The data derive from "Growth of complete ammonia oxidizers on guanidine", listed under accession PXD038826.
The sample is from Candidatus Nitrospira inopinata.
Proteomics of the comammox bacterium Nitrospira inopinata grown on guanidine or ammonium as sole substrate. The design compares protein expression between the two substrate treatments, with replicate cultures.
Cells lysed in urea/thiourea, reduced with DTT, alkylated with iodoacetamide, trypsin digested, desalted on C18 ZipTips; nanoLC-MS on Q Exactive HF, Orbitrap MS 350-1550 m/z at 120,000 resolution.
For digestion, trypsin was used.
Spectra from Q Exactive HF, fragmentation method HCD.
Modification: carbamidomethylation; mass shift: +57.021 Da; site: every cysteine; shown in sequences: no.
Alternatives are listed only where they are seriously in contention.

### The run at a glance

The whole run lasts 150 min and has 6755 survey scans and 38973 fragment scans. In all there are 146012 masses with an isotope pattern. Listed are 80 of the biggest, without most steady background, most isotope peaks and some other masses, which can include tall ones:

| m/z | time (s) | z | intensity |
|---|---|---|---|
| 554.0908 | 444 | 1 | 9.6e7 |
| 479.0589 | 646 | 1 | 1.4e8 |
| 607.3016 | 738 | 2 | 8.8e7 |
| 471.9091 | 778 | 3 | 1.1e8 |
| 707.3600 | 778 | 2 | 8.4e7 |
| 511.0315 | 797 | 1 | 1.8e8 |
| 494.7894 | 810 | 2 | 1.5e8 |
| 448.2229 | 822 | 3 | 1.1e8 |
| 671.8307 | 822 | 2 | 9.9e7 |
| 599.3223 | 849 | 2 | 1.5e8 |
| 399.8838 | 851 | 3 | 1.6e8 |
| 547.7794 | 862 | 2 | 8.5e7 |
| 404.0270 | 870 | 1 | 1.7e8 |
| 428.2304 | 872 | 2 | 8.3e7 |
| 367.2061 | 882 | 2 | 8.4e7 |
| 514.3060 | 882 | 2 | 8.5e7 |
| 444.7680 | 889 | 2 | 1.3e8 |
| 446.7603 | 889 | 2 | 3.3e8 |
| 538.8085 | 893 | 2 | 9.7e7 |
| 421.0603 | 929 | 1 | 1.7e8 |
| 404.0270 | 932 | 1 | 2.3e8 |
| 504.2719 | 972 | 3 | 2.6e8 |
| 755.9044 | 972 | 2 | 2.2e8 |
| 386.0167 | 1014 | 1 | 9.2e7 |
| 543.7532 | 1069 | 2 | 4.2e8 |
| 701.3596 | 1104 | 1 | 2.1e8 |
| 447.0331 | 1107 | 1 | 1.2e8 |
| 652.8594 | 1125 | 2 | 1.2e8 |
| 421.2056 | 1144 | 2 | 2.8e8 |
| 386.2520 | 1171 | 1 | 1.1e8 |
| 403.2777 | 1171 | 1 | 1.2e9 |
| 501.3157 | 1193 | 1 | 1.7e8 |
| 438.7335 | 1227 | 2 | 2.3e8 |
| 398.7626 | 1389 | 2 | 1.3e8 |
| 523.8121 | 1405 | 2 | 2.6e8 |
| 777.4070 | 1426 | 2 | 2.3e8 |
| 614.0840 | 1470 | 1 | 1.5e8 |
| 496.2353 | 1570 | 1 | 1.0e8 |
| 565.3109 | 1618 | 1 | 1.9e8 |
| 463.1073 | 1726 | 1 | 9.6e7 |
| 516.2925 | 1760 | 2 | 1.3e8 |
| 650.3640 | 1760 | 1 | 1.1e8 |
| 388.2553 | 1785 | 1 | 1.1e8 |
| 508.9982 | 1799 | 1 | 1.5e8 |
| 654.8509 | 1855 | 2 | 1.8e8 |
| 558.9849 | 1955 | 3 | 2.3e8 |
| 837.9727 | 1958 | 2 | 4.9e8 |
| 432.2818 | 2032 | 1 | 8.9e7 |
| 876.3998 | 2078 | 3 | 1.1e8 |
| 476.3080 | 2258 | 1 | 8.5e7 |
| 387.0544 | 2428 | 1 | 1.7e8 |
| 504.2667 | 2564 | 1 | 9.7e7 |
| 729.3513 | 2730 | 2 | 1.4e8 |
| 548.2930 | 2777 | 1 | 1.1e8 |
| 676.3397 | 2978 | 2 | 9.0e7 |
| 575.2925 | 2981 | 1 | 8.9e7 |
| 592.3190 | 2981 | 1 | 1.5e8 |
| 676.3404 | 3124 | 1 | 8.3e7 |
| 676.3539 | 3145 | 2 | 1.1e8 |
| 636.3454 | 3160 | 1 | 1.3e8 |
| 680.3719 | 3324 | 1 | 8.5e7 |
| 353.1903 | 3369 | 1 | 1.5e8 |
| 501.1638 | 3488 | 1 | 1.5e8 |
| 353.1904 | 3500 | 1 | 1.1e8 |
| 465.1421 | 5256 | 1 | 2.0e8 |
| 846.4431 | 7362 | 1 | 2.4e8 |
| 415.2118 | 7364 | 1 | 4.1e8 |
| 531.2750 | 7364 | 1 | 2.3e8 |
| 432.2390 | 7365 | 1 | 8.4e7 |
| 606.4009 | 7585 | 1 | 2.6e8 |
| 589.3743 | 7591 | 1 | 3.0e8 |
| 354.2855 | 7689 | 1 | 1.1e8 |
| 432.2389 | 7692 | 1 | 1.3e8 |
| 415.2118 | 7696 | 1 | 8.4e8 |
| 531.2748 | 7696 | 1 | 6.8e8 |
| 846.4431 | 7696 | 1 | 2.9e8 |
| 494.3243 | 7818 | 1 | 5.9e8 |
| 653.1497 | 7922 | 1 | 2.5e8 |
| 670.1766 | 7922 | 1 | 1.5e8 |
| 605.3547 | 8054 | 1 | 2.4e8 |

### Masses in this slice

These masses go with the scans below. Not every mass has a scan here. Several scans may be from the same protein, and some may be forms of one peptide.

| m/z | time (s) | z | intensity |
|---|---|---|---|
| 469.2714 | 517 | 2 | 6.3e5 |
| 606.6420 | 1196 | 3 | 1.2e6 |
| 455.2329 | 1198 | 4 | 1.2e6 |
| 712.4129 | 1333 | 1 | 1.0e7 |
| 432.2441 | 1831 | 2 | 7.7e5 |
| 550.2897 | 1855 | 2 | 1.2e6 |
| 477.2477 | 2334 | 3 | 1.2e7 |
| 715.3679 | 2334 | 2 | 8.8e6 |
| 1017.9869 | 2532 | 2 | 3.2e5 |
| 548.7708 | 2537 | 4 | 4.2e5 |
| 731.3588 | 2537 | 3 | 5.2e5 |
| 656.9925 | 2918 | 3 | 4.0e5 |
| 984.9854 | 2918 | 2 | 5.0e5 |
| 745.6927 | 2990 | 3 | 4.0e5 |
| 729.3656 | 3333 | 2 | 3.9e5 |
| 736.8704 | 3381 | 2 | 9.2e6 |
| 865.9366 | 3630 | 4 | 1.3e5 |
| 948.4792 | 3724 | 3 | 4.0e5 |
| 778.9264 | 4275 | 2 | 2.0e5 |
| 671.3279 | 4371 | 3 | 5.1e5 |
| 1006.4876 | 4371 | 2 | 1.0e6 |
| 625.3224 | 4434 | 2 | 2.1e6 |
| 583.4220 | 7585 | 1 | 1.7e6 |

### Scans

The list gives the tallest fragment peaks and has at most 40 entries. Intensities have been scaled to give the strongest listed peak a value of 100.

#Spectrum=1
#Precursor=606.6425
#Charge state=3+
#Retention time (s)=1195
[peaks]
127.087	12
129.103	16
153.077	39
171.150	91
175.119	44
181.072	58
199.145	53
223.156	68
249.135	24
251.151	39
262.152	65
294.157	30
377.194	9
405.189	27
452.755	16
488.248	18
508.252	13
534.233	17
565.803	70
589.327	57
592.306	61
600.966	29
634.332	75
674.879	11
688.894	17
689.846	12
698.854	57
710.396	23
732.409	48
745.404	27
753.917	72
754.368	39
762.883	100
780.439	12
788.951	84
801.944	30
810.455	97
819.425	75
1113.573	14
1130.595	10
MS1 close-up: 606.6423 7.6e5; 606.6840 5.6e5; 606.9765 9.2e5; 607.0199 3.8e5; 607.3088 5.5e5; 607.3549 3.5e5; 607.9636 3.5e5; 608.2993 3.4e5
Top candidate: (+43.01)-HIQEHPEFIRPESR 90%
Annotation: y1 at 175.119, y2 at 262.152, y4 at 488.248, y7^2+ at 452.755, y9 at 1130.595, y9^2+ at 565.803, y10^2+ at 634.332, y11^2+ at 698.854, y12^2+ at 762.883, y13^2+ at 819.425, b1 at 181.072, b2 at 294.157, y9-NH3 at 1113.573, y11-H2O^2+ at 689.846, y12-NH3^2+ at 754.368, b3-NH3 at 405.189, b4-NH3 at 534.233, a1 at 153.077, prec-NH3^3+ at 600.966, internal-IQEH at 508.252

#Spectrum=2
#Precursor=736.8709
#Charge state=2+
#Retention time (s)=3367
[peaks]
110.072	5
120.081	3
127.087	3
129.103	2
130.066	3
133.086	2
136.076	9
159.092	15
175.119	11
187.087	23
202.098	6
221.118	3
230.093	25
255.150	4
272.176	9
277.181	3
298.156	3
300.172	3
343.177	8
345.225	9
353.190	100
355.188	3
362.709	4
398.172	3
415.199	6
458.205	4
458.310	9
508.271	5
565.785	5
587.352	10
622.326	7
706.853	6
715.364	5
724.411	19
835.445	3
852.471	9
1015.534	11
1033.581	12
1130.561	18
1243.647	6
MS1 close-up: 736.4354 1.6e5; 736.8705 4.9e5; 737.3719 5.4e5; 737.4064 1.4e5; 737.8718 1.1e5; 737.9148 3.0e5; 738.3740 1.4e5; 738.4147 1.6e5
Top candidate: (+43.01)-WLDYQHEIGLR 85%
Annotation: y1 at 175.119, y3 at 345.225, y4 at 458.310, y5 at 587.352, y6 at 724.411, y6^2+ at 362.709, y7 at 852.471, y8 at 1015.534, y8^2+ at 508.271, y9 at 1130.561, y9^2+ at 565.785, y10 at 1243.647, y10^2+ at 622.326, b1 at 230.093, b2 at 343.177, b3 at 458.205, y7-NH3 at 835.445, a1 at 202.098, immonium H at 110.072, immonium Y at 136.076, immonium W at 159.092

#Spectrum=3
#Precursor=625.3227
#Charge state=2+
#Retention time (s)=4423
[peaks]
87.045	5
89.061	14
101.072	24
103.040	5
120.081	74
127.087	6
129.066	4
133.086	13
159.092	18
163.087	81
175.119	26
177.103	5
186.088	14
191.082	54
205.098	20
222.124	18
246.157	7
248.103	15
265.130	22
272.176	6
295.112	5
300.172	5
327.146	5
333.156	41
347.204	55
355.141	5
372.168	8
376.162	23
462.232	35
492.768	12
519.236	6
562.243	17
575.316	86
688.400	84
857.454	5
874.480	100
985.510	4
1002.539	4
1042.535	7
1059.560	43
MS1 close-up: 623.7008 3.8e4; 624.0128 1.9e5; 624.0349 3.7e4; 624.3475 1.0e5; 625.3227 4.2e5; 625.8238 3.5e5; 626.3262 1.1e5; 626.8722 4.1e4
Top candidate: (+43.01)-FGQWILDTAR 90%
Annotation: y1 at 175.119, y2 at 246.157, y3 at 347.204, y4 at 462.232, y5 at 575.316, y6 at 688.400, y7 at 874.480, y8 at 1002.539, y9 at 1059.560, b1 at 191.082, b2 at 248.103, b3 at 376.162, b4 at 562.243, y7-NH3 at 857.454, y8-NH3 at 985.510, y8-H2O^2+ at 492.768, y9-NH3 at 1042.535, a1 at 163.087, internal-GQ at 186.088, internal-WI-CO at 272.176, internal-WI at 300.172, internal-GQW at 372.168, immonium Q at 101.072, immonium F at 120.081, immonium W at 159.092

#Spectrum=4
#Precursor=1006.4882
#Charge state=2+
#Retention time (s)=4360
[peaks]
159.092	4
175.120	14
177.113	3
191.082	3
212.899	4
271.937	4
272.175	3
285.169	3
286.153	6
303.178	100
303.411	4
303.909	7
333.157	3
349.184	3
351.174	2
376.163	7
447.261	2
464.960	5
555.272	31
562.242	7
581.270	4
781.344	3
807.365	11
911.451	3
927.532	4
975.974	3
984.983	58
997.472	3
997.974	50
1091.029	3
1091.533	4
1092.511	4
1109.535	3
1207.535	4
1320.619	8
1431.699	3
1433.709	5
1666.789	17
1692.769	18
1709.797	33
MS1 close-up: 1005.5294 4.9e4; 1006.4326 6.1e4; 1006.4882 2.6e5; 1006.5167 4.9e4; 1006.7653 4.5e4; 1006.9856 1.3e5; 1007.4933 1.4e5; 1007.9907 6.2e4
Compared with scan 3, the neutral mass is about 762.33 Da heavier. The peaks in common include scan 3's b1, b3, b4 and y1. Moved by the same mass: scan 3's y3 to 1109.535 (y9 here).
Top candidate: (+43.01)-FGQWILDTARAEYDQR 90%
Annotation: y1 at 175.120, y2 at 303.178, y4 at 581.270, y6 at 781.344, y9 at 1109.535, y9^2+ at 555.272, y15^2+ at 911.451, b1 at 191.082, b3 at 376.163, b4 at 562.242, b12 at 1431.699, b14 at 1709.797, y2-H2O at 285.169, y2-NH3 at 286.153, y9-H2O at 1091.533, y9-NH3 at 1092.511, y10-NH3 at 1207.535, y11-NH3 at 1320.619, y12-NH3 at 1433.709, b14-NH3 at 1692.769, prec-NH3^2+ at 997.974, immonium W at 159.092

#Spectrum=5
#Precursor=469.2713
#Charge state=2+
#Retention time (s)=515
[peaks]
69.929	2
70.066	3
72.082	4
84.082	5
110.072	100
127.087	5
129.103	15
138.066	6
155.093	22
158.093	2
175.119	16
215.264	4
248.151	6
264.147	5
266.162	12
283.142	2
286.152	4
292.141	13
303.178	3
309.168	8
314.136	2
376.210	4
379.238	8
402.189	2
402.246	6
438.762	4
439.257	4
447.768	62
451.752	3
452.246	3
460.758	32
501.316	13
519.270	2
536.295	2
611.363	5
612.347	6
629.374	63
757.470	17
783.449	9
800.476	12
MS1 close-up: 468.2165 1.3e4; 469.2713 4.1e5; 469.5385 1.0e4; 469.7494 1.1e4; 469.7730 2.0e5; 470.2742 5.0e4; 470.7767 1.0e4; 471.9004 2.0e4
Top candidate: HK(+43.01)QVVQR 90%
Annotation: y1 at 175.119, y2 at 303.178, y3 at 402.246, y4 at 501.316, y5 at 629.374, y6 at 800.476, b2 at 309.168, b4 at 536.295, y1-NH3 at 158.093, y2-NH3 at 286.152, y5-NH3 at 612.347, y6-NH3 at 783.449, b2-NH3 at 292.141, b4-NH3 at 519.270, prec-NH3^2+ at 460.758, immonium V at 72.082, immonium H at 110.072

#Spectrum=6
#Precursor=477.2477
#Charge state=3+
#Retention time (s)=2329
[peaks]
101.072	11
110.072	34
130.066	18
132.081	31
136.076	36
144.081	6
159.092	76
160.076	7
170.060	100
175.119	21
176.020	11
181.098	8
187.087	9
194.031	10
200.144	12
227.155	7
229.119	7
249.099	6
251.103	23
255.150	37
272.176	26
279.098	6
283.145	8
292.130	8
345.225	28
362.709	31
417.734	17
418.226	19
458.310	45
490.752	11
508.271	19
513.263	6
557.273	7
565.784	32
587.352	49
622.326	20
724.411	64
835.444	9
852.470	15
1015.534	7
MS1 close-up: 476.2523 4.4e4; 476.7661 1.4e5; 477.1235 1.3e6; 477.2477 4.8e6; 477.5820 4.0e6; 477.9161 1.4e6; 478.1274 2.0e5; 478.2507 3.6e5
Compared with scan 2, this peptide measures about 43.01 Da lighter. The peaks in common include scan 2's y5, y6, y6^2+, y7, y8, y8^2+, y9^2+ and y10^2+.
Top candidate: WLDYQHEIGLR 99%
Annotation: y1 at 175.119, y3 at 345.225, y4 at 458.310, y5 at 587.352, y6 at 724.411, y6^2+ at 362.709, y7 at 852.470, y8 at 1015.534, y8^2+ at 508.271, y9^2+ at 565.784, y10^2+ at 622.326, y7-NH3 at 835.444, y7-H2O^2+ at 417.734, y7-NH3^2+ at 418.226, y9-NH3^2+ at 557.273, a2 at 272.176, internal-LD at 229.119, internal-DY-CO at 251.103, internal-DY at 279.098, internal-YQ at 292.130, immonium Q at 101.072, immonium H at 110.072, immonium Y at 136.076, immonium W at 159.092

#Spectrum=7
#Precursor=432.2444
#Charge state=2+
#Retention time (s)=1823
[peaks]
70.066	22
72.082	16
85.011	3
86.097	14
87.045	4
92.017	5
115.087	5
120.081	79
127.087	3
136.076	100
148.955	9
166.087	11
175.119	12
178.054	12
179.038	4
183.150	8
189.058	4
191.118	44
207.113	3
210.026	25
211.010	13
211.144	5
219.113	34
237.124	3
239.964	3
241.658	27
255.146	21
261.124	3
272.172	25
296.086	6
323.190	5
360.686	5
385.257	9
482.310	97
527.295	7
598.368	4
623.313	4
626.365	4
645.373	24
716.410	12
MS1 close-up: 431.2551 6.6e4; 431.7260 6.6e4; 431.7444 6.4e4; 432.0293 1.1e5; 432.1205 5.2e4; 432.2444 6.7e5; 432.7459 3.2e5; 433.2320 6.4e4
Top candidate: FAYPIPR 99%
Annotation: y1 at 175.119, y2 at 272.172, y3 at 385.257, y4 at 482.310, y4^2+ at 241.658, y5 at 645.373, y5^2+ at 323.190, y6 at 716.410, b2 at 219.113, y2-NH3 at 255.146, a2 at 191.118, internal-PI-CO at 183.150, internal-PI at 211.144, internal-YP at 261.124, immonium P at 70.066, immonium L/I at 86.097, immonium F at 120.081, immonium Y at 136.076

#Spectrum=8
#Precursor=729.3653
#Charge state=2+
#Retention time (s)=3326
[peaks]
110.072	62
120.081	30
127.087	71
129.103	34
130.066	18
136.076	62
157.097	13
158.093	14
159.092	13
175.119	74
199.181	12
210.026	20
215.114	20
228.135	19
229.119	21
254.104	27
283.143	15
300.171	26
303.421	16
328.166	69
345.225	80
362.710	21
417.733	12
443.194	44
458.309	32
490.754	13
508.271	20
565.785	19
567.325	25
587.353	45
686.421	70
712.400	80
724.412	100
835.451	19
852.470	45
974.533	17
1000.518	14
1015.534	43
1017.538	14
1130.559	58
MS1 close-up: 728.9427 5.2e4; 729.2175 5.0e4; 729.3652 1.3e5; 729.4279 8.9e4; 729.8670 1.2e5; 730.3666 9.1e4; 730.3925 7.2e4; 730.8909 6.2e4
Relative to scan 6, this peptide measures about 27.99 Da heavier. Shared peaks include that scan's y4, y5, y6, y6^2+, y7, y8, y8^2+ and y9^2+.
Top candidate: (+27.99)-WLDYQHEIGLR 90%
Annotation: y1 at 175.119, y3 at 345.225, y4 at 458.309, y5 at 587.353, y6 at 724.412, y6^2+ at 362.710, y7 at 852.470, y8 at 1015.534, y8^2+ at 508.271, y9 at 1130.559, y9^2+ at 565.785, b2 at 328.166, b3 at 443.194, y1-NH3 at 158.093, y7-NH3 at 835.451, y7-H2O^2+ at 417.733, a2 at 300.171, internal-LD at 229.119, immonium H at 110.072, immonium Y at 136.076, immonium W at 159.092

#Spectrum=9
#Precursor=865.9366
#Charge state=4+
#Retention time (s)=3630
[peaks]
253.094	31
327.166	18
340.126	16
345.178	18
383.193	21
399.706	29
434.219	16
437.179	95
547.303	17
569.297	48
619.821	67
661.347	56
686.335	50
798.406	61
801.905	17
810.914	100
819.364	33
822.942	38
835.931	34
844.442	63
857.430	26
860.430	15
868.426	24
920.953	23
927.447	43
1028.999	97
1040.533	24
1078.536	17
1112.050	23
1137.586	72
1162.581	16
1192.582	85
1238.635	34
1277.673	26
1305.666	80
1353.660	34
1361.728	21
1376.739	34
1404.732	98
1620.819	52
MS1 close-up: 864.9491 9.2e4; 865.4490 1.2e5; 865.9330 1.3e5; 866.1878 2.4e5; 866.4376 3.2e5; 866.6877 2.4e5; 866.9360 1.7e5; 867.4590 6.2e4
Top candidate: (+43.01)-SLTMIDRFAGGIVPSHDPAVDTPLEHNLMQR 75%
Annotation: y3 at 434.219, y4 at 547.303, y5 at 661.347, y6 at 798.406, y6^2+ at 399.706, y7 at 927.447, y8 at 1040.533, y9 at 1137.586, y9^2+ at 569.297, y10 at 1238.635, y10^2+ at 619.821, y11 at 1353.660, y14 at 1620.819, y14^2+ at 810.914, y15^2+ at 868.426, y18^2+ at 1028.999, y18^3+ at 686.335, b3 at 345.178, b7 at 860.430, b9 at 1078.536, b11 at 1192.582, b12 at 1305.666, b13 at 1404.732, b17^2+ at 920.953, b21^2+ at 1112.050, b22^2+ at 1162.581, y14-H2O^2+ at 801.905, b3-H2O at 327.166, a12 at 1277.673, a13 at 1376.739, internal-HD at 253.094, internal-SHD at 340.126, internal-DPAV at 383.193, internal-PSHD at 437.179

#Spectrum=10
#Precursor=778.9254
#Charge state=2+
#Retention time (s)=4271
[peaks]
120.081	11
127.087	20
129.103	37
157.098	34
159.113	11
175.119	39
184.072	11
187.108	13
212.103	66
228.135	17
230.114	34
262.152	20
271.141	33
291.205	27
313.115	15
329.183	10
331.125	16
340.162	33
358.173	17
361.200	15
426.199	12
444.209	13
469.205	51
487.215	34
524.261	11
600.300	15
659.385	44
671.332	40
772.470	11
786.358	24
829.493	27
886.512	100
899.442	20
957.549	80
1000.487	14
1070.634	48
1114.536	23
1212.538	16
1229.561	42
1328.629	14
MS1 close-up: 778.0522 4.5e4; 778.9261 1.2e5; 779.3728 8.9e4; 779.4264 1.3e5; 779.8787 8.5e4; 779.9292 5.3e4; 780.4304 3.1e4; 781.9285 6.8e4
Top candidate: (+43.01)-INSELAGGLGNLLSR 90%
Annotation: y1 at 175.119, y2 at 262.152, y6 at 659.385, y7 at 772.470, y8 at 829.493, y9 at 886.512, y10 at 957.549, y11 at 1070.634, b1 at 157.098, b2 at 271.141, b3 at 358.173, b4 at 487.215, b5 at 600.300, b6 at 671.332, b3-H2O at 340.162, b4-H2O at 469.205, a1 at 129.103, internal-NL at 228.135, internal-NSE-H2O at 313.115, internal-NSE at 331.125, internal-NSEL at 444.209

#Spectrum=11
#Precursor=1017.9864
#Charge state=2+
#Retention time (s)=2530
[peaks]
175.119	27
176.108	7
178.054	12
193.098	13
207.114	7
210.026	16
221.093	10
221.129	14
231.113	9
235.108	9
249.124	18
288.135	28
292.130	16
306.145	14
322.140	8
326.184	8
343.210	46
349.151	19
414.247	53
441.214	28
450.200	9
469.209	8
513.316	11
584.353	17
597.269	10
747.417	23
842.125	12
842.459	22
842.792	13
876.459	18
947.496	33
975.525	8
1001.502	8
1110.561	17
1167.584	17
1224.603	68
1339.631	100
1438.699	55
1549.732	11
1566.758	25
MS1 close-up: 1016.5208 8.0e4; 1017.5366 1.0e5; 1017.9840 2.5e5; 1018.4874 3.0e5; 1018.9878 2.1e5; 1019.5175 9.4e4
Top candidate: FTGYQVDGGYAEYAVAPAR 99%
Annotation: y1 at 175.119, y3 at 343.210, y4 at 414.247, y5 at 513.316, y6 at 584.353, y7 at 747.417, y8 at 876.459, y9 at 947.496, y10 at 1110.561, y11 at 1167.584, y12 at 1224.603, y13 at 1339.631, y14 at 1438.699, y15 at 1566.758, b2 at 249.124, b3 at 306.145, b4 at 469.209, b5 at 597.269, y3-NH3 at 326.184, y15-NH3 at 1549.732, b2-H2O at 231.113, b3-H2O at 288.135, a2 at 221.129, a4 at 441.214, internal-GY-CO at 193.098, internal-YA-CO at 207.114, internal-GY at 221.093, internal-YA at 235.108, internal-YQ at 292.130, internal-TGY at 322.140, internal-GYQ at 349.151, internal-TGYQ at 450.200

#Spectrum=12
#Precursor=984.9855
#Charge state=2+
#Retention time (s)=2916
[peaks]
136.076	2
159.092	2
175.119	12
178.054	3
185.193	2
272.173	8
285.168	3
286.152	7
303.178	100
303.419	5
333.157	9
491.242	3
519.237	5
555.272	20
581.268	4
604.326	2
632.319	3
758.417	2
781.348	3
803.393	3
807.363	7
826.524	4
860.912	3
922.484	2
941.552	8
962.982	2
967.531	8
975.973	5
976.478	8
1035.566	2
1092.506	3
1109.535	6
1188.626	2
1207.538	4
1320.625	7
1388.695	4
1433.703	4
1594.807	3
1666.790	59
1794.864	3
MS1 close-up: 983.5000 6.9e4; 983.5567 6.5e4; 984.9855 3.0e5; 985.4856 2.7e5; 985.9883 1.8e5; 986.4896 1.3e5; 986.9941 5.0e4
Compared with scan 4, this peptide measures about 43.01 Da lighter. Recurring here: that scan's y1, y2, y4, y6, y9 and y9^2+. Shifted by that mass: scan 4's b3 to 333.157, b4 to 519.237, b12 to 1388.695, b14 to 1666.790.
Top candidate: FGQWILDTARAEYDQR 99%
Annotation: y1 at 175.119, y2 at 303.178, y4 at 581.268, y6 at 781.348, y9 at 1109.535, y9^2+ at 555.272, b3 at 333.157, b4 at 519.237, b5 at 632.319, b10 at 1188.626, b12 at 1388.695, b14 at 1666.790, b15 at 1794.864, y2-H2O at 285.168, y2-NH3 at 286.152, y9-NH3 at 1092.506, y10-NH3 at 1207.538, y11-NH3 at 1320.625, y12-NH3 at 1433.703, a4 at 491.242, a5 at 604.326, prec-H2O^2+ at 975.973, prec-NH3^2+ at 976.478, immonium Y at 136.076, immonium W at 159.092

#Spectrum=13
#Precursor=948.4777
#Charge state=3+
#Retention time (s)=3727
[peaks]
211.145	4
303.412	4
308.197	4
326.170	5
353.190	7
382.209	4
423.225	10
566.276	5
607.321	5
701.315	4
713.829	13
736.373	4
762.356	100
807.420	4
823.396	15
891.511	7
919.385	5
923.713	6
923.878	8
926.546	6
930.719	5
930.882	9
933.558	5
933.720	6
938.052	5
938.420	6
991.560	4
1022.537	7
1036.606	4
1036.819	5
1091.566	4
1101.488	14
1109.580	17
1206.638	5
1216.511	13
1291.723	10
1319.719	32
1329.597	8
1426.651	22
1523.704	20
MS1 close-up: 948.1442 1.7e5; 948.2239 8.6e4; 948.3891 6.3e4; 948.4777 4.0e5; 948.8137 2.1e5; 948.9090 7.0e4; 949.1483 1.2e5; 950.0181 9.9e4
Top candidate: GGTLALAGIHMSPIPPLDYDSEVFGER as its M+1 isotope 99%
Annotation: y5 at 607.321, y7 at 823.396, y8 at 938.420, y9 at 1101.488, y10 at 1216.511, y11 at 1329.597, y12 at 1426.651, y12^2+ at 713.829, y13 at 1523.704, y13^2+ at 762.356, b10 at 891.511, b12 at 1109.580, b13 at 1206.638, b14 at 1319.719, b5-H2O at 382.209, b12-H2O at 1091.566, a14 at 1291.723, internal-PI at 211.145, internal-PIP at 308.197, internal-PLD at 326.170, internal-PPLD at 423.225, internal-PPLDYD at 701.315

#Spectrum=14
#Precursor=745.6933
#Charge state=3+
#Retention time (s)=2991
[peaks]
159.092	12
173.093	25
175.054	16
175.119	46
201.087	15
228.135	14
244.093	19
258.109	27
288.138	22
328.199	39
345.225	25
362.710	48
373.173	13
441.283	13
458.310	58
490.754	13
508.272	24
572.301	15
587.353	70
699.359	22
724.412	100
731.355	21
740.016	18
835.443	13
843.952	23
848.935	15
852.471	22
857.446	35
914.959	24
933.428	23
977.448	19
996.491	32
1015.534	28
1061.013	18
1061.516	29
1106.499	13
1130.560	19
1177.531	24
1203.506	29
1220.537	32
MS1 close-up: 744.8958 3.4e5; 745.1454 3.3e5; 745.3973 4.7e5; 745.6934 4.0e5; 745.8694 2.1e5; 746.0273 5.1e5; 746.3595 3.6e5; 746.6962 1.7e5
Compared with scan 2, this peptide measures about 762.33 Da heavier. The peaks in common include that scan's y4, y5, y6, y6^2+, y7, y8, y8^2+ and y9. Shifted by that mass: scan 2's b3 to 1220.537 (b9 here).
Top candidate: (+43.01)-AEYDQRWLDYQHEIGLR 90%
Annotation: y1 at 175.119, y3 at 345.225, y4 at 458.310, y5 at 587.353, y6 at 724.412, y6^2+ at 362.710, y7 at 852.471, y8 at 1015.534, y8^2+ at 508.272, y9 at 1130.560, y13^2+ at 857.446, y14^2+ at 914.959, y15^2+ at 996.491, y16^2+ at 1061.013, b2 at 244.093, b9 at 1220.537, y3-NH3 at 328.199, y4-NH3 at 441.283, y7-NH3 at 835.443, y13-NH3^2+ at 848.935, b9-NH3 at 1203.506, prec-NH3^3+ at 740.016, immonium W at 159.092, y16^2+ iso1 at 1061.516

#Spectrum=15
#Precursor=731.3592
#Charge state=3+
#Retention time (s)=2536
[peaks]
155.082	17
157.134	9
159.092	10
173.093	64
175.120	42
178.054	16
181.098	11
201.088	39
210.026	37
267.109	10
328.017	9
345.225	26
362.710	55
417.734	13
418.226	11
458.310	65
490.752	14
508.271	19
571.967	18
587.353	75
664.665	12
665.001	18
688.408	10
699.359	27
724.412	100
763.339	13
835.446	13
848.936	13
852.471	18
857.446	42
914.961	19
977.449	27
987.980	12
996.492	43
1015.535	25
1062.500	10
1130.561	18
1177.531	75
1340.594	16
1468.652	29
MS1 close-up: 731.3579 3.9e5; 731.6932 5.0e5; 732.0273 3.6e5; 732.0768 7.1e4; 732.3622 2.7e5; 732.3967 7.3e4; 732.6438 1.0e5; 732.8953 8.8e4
Against scan 14, this peptide measures about 43.00 Da lighter. Recurring here: that scan's y6^2+, y7, y8, y8^2+, y9, y13^2+, y14^2+ and y15^2+. Shifted by that mass: scan 14's b2 to 201.088, b9 to 1177.531.
Top candidate: AEYDQRWLDYQHEIGLR 99%
Annotation: y1 at 175.120, y3 at 345.225, y4 at 458.310, y5 at 587.353, y6 at 724.412, y6^2+ at 362.710, y7 at 852.471, y8 at 1015.535, y8^2+ at 508.271, y9 at 1130.561, y13^2+ at 857.446, y14^2+ at 914.961, y15^2+ at 996.492, y15^3+ at 664.665, b2 at 201.088, b6 at 763.339, b8 at 1062.500, b9 at 1177.531, b10 at 1340.594, b11 at 1468.652, y7-NH3 at 835.446, y7-H2O^2+ at 417.734, y7-NH3^2+ at 418.226, y13-NH3^2+ at 848.936, y15-NH3^2+ at 987.980, a2 at 173.093, internal-HE at 267.109, immonium W at 159.092, y15^3+ iso1 at 665.001

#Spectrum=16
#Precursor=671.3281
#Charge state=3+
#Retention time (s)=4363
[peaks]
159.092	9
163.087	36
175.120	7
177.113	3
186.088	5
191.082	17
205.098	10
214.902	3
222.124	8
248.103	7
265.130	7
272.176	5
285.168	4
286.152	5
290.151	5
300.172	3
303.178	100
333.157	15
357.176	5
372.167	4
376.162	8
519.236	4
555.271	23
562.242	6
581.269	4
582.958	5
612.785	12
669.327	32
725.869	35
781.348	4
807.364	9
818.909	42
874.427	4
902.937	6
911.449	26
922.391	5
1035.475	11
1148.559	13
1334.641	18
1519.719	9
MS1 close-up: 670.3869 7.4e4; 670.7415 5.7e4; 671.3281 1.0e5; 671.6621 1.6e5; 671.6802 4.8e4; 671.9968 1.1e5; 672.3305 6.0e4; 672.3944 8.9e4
The same neutral mass as scan 4, at another charge and at about the same time. Shared peaks include that scan's b3, b4, y1, y2, y4, y6, y9^2+ and y15^2+.
Top candidate: (+43.01)-FGQWILDTARAEYDQR 90%
Annotation: y1 at 175.120, y2 at 303.178, y4 at 581.269, y6 at 781.348, y9^2+ at 555.271, y10^2+ at 612.785, y11^2+ at 669.327, y12^2+ at 725.869, y13^2+ at 818.909, y15^2+ at 911.449, b1 at 191.082, b2 at 248.103, b3 at 376.162, b4 at 562.242, y2-H2O at 285.168, y2-NH3 at 286.152, y14-NH3^2+ at 874.427, y15-NH3^2+ at 902.937, a1 at 163.087, internal-GQ at 186.088, internal-WI-CO at 272.176, internal-WI at 300.172, internal-GQW at 372.167, immonium W at 159.092

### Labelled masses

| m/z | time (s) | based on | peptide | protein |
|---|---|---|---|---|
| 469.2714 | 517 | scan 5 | HK(+43.01)QVVQR | metG |
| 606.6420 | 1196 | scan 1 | (+43.01)-HIQEHPEFIRPESR | metG |
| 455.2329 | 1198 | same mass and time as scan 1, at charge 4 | (+43.01)-HIQEHPEFIRPESR | metG |
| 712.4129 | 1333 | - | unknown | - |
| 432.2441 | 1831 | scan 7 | FAYPIPR | adhA |
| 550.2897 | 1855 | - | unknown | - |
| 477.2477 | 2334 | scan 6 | WLDYQHEIGLR | Protogloblin ApPgb (A0A0S4KPT6) |
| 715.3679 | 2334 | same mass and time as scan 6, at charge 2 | WLDYQHEIGLR | Protogloblin ApPgb (A0A0S4KPT6) |
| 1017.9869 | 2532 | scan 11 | FTGYQVDGGYAEYAVAPAR | adhA |
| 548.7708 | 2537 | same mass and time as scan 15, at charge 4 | AEYDQRWLDYQHEIGLR | Protogloblin ApPgb (A0A0S4KPT6) |
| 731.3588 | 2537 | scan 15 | AEYDQRWLDYQHEIGLR | Protogloblin ApPgb (A0A0S4KPT6) |
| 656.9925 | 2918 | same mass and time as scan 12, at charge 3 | FGQWILDTARAEYDQR | Protogloblin ApPgb (A0A0S4KPT6) |
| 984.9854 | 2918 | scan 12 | FGQWILDTARAEYDQR | Protogloblin ApPgb (A0A0S4KPT6) |
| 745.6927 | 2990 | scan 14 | (+43.01)-AEYDQRWLDYQHEIGLR | Protogloblin ApPgb (A0A0S4KPT6) |
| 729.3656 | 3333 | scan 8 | (+27.99)-WLDYQHEIGLR | Protogloblin ApPgb (A0A0S4KPT6) |
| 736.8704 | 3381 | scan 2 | (+43.01)-WLDYQHEIGLR | Protogloblin ApPgb (A0A0S4KPT6) |
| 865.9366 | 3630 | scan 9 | (+43.01)-SLTMIDRFAGGIVPSHDPAVDTPLEHNLMQR (uncertain) | metG, if the peptide is right |
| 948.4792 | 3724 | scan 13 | GGTLALAGIHMSPIPPLDYDSEVFGER as its M+1 isotope | adhA |
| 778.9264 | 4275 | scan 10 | (+43.01)-INSELAGGLGNLLSR | metG |
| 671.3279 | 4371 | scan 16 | (+43.01)-FGQWILDTARAEYDQR | Protogloblin ApPgb (A0A0S4KPT6) |
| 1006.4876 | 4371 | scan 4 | (+43.01)-FGQWILDTARAEYDQR | Protogloblin ApPgb (A0A0S4KPT6) |
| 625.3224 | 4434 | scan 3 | (+43.01)-FGQWILDTAR | Protogloblin ApPgb (A0A0S4KPT6) |
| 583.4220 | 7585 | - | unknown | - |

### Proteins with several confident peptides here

- Scans 1, 5 and 10: 3 peptides of Methionine--tRNA ligase (metG, A0A0S4KXQ8, Candidatus Nitrospira). These scans cover residues 102-108, 175-188 and 349-363 of its 660 residues. Scan 9 may belong here too.
- Scans 2, 3, 4, 6, 8, 12, 14, 15 and 16: 4 peptides of Protogloblin ApPgb (NITINOP_1476, A0A0S4KPT6, Candidatus Nitrospira). These scans cover residues 94-120 of its 197 residues.
- Scans 7, 11 and 13: 3 peptides of alcohol dehydrogenase (adhA, A0A0S4KW43, Candidatus Nitrospira). These scans cover residues 114-139 and 249-275 of its 336 residues.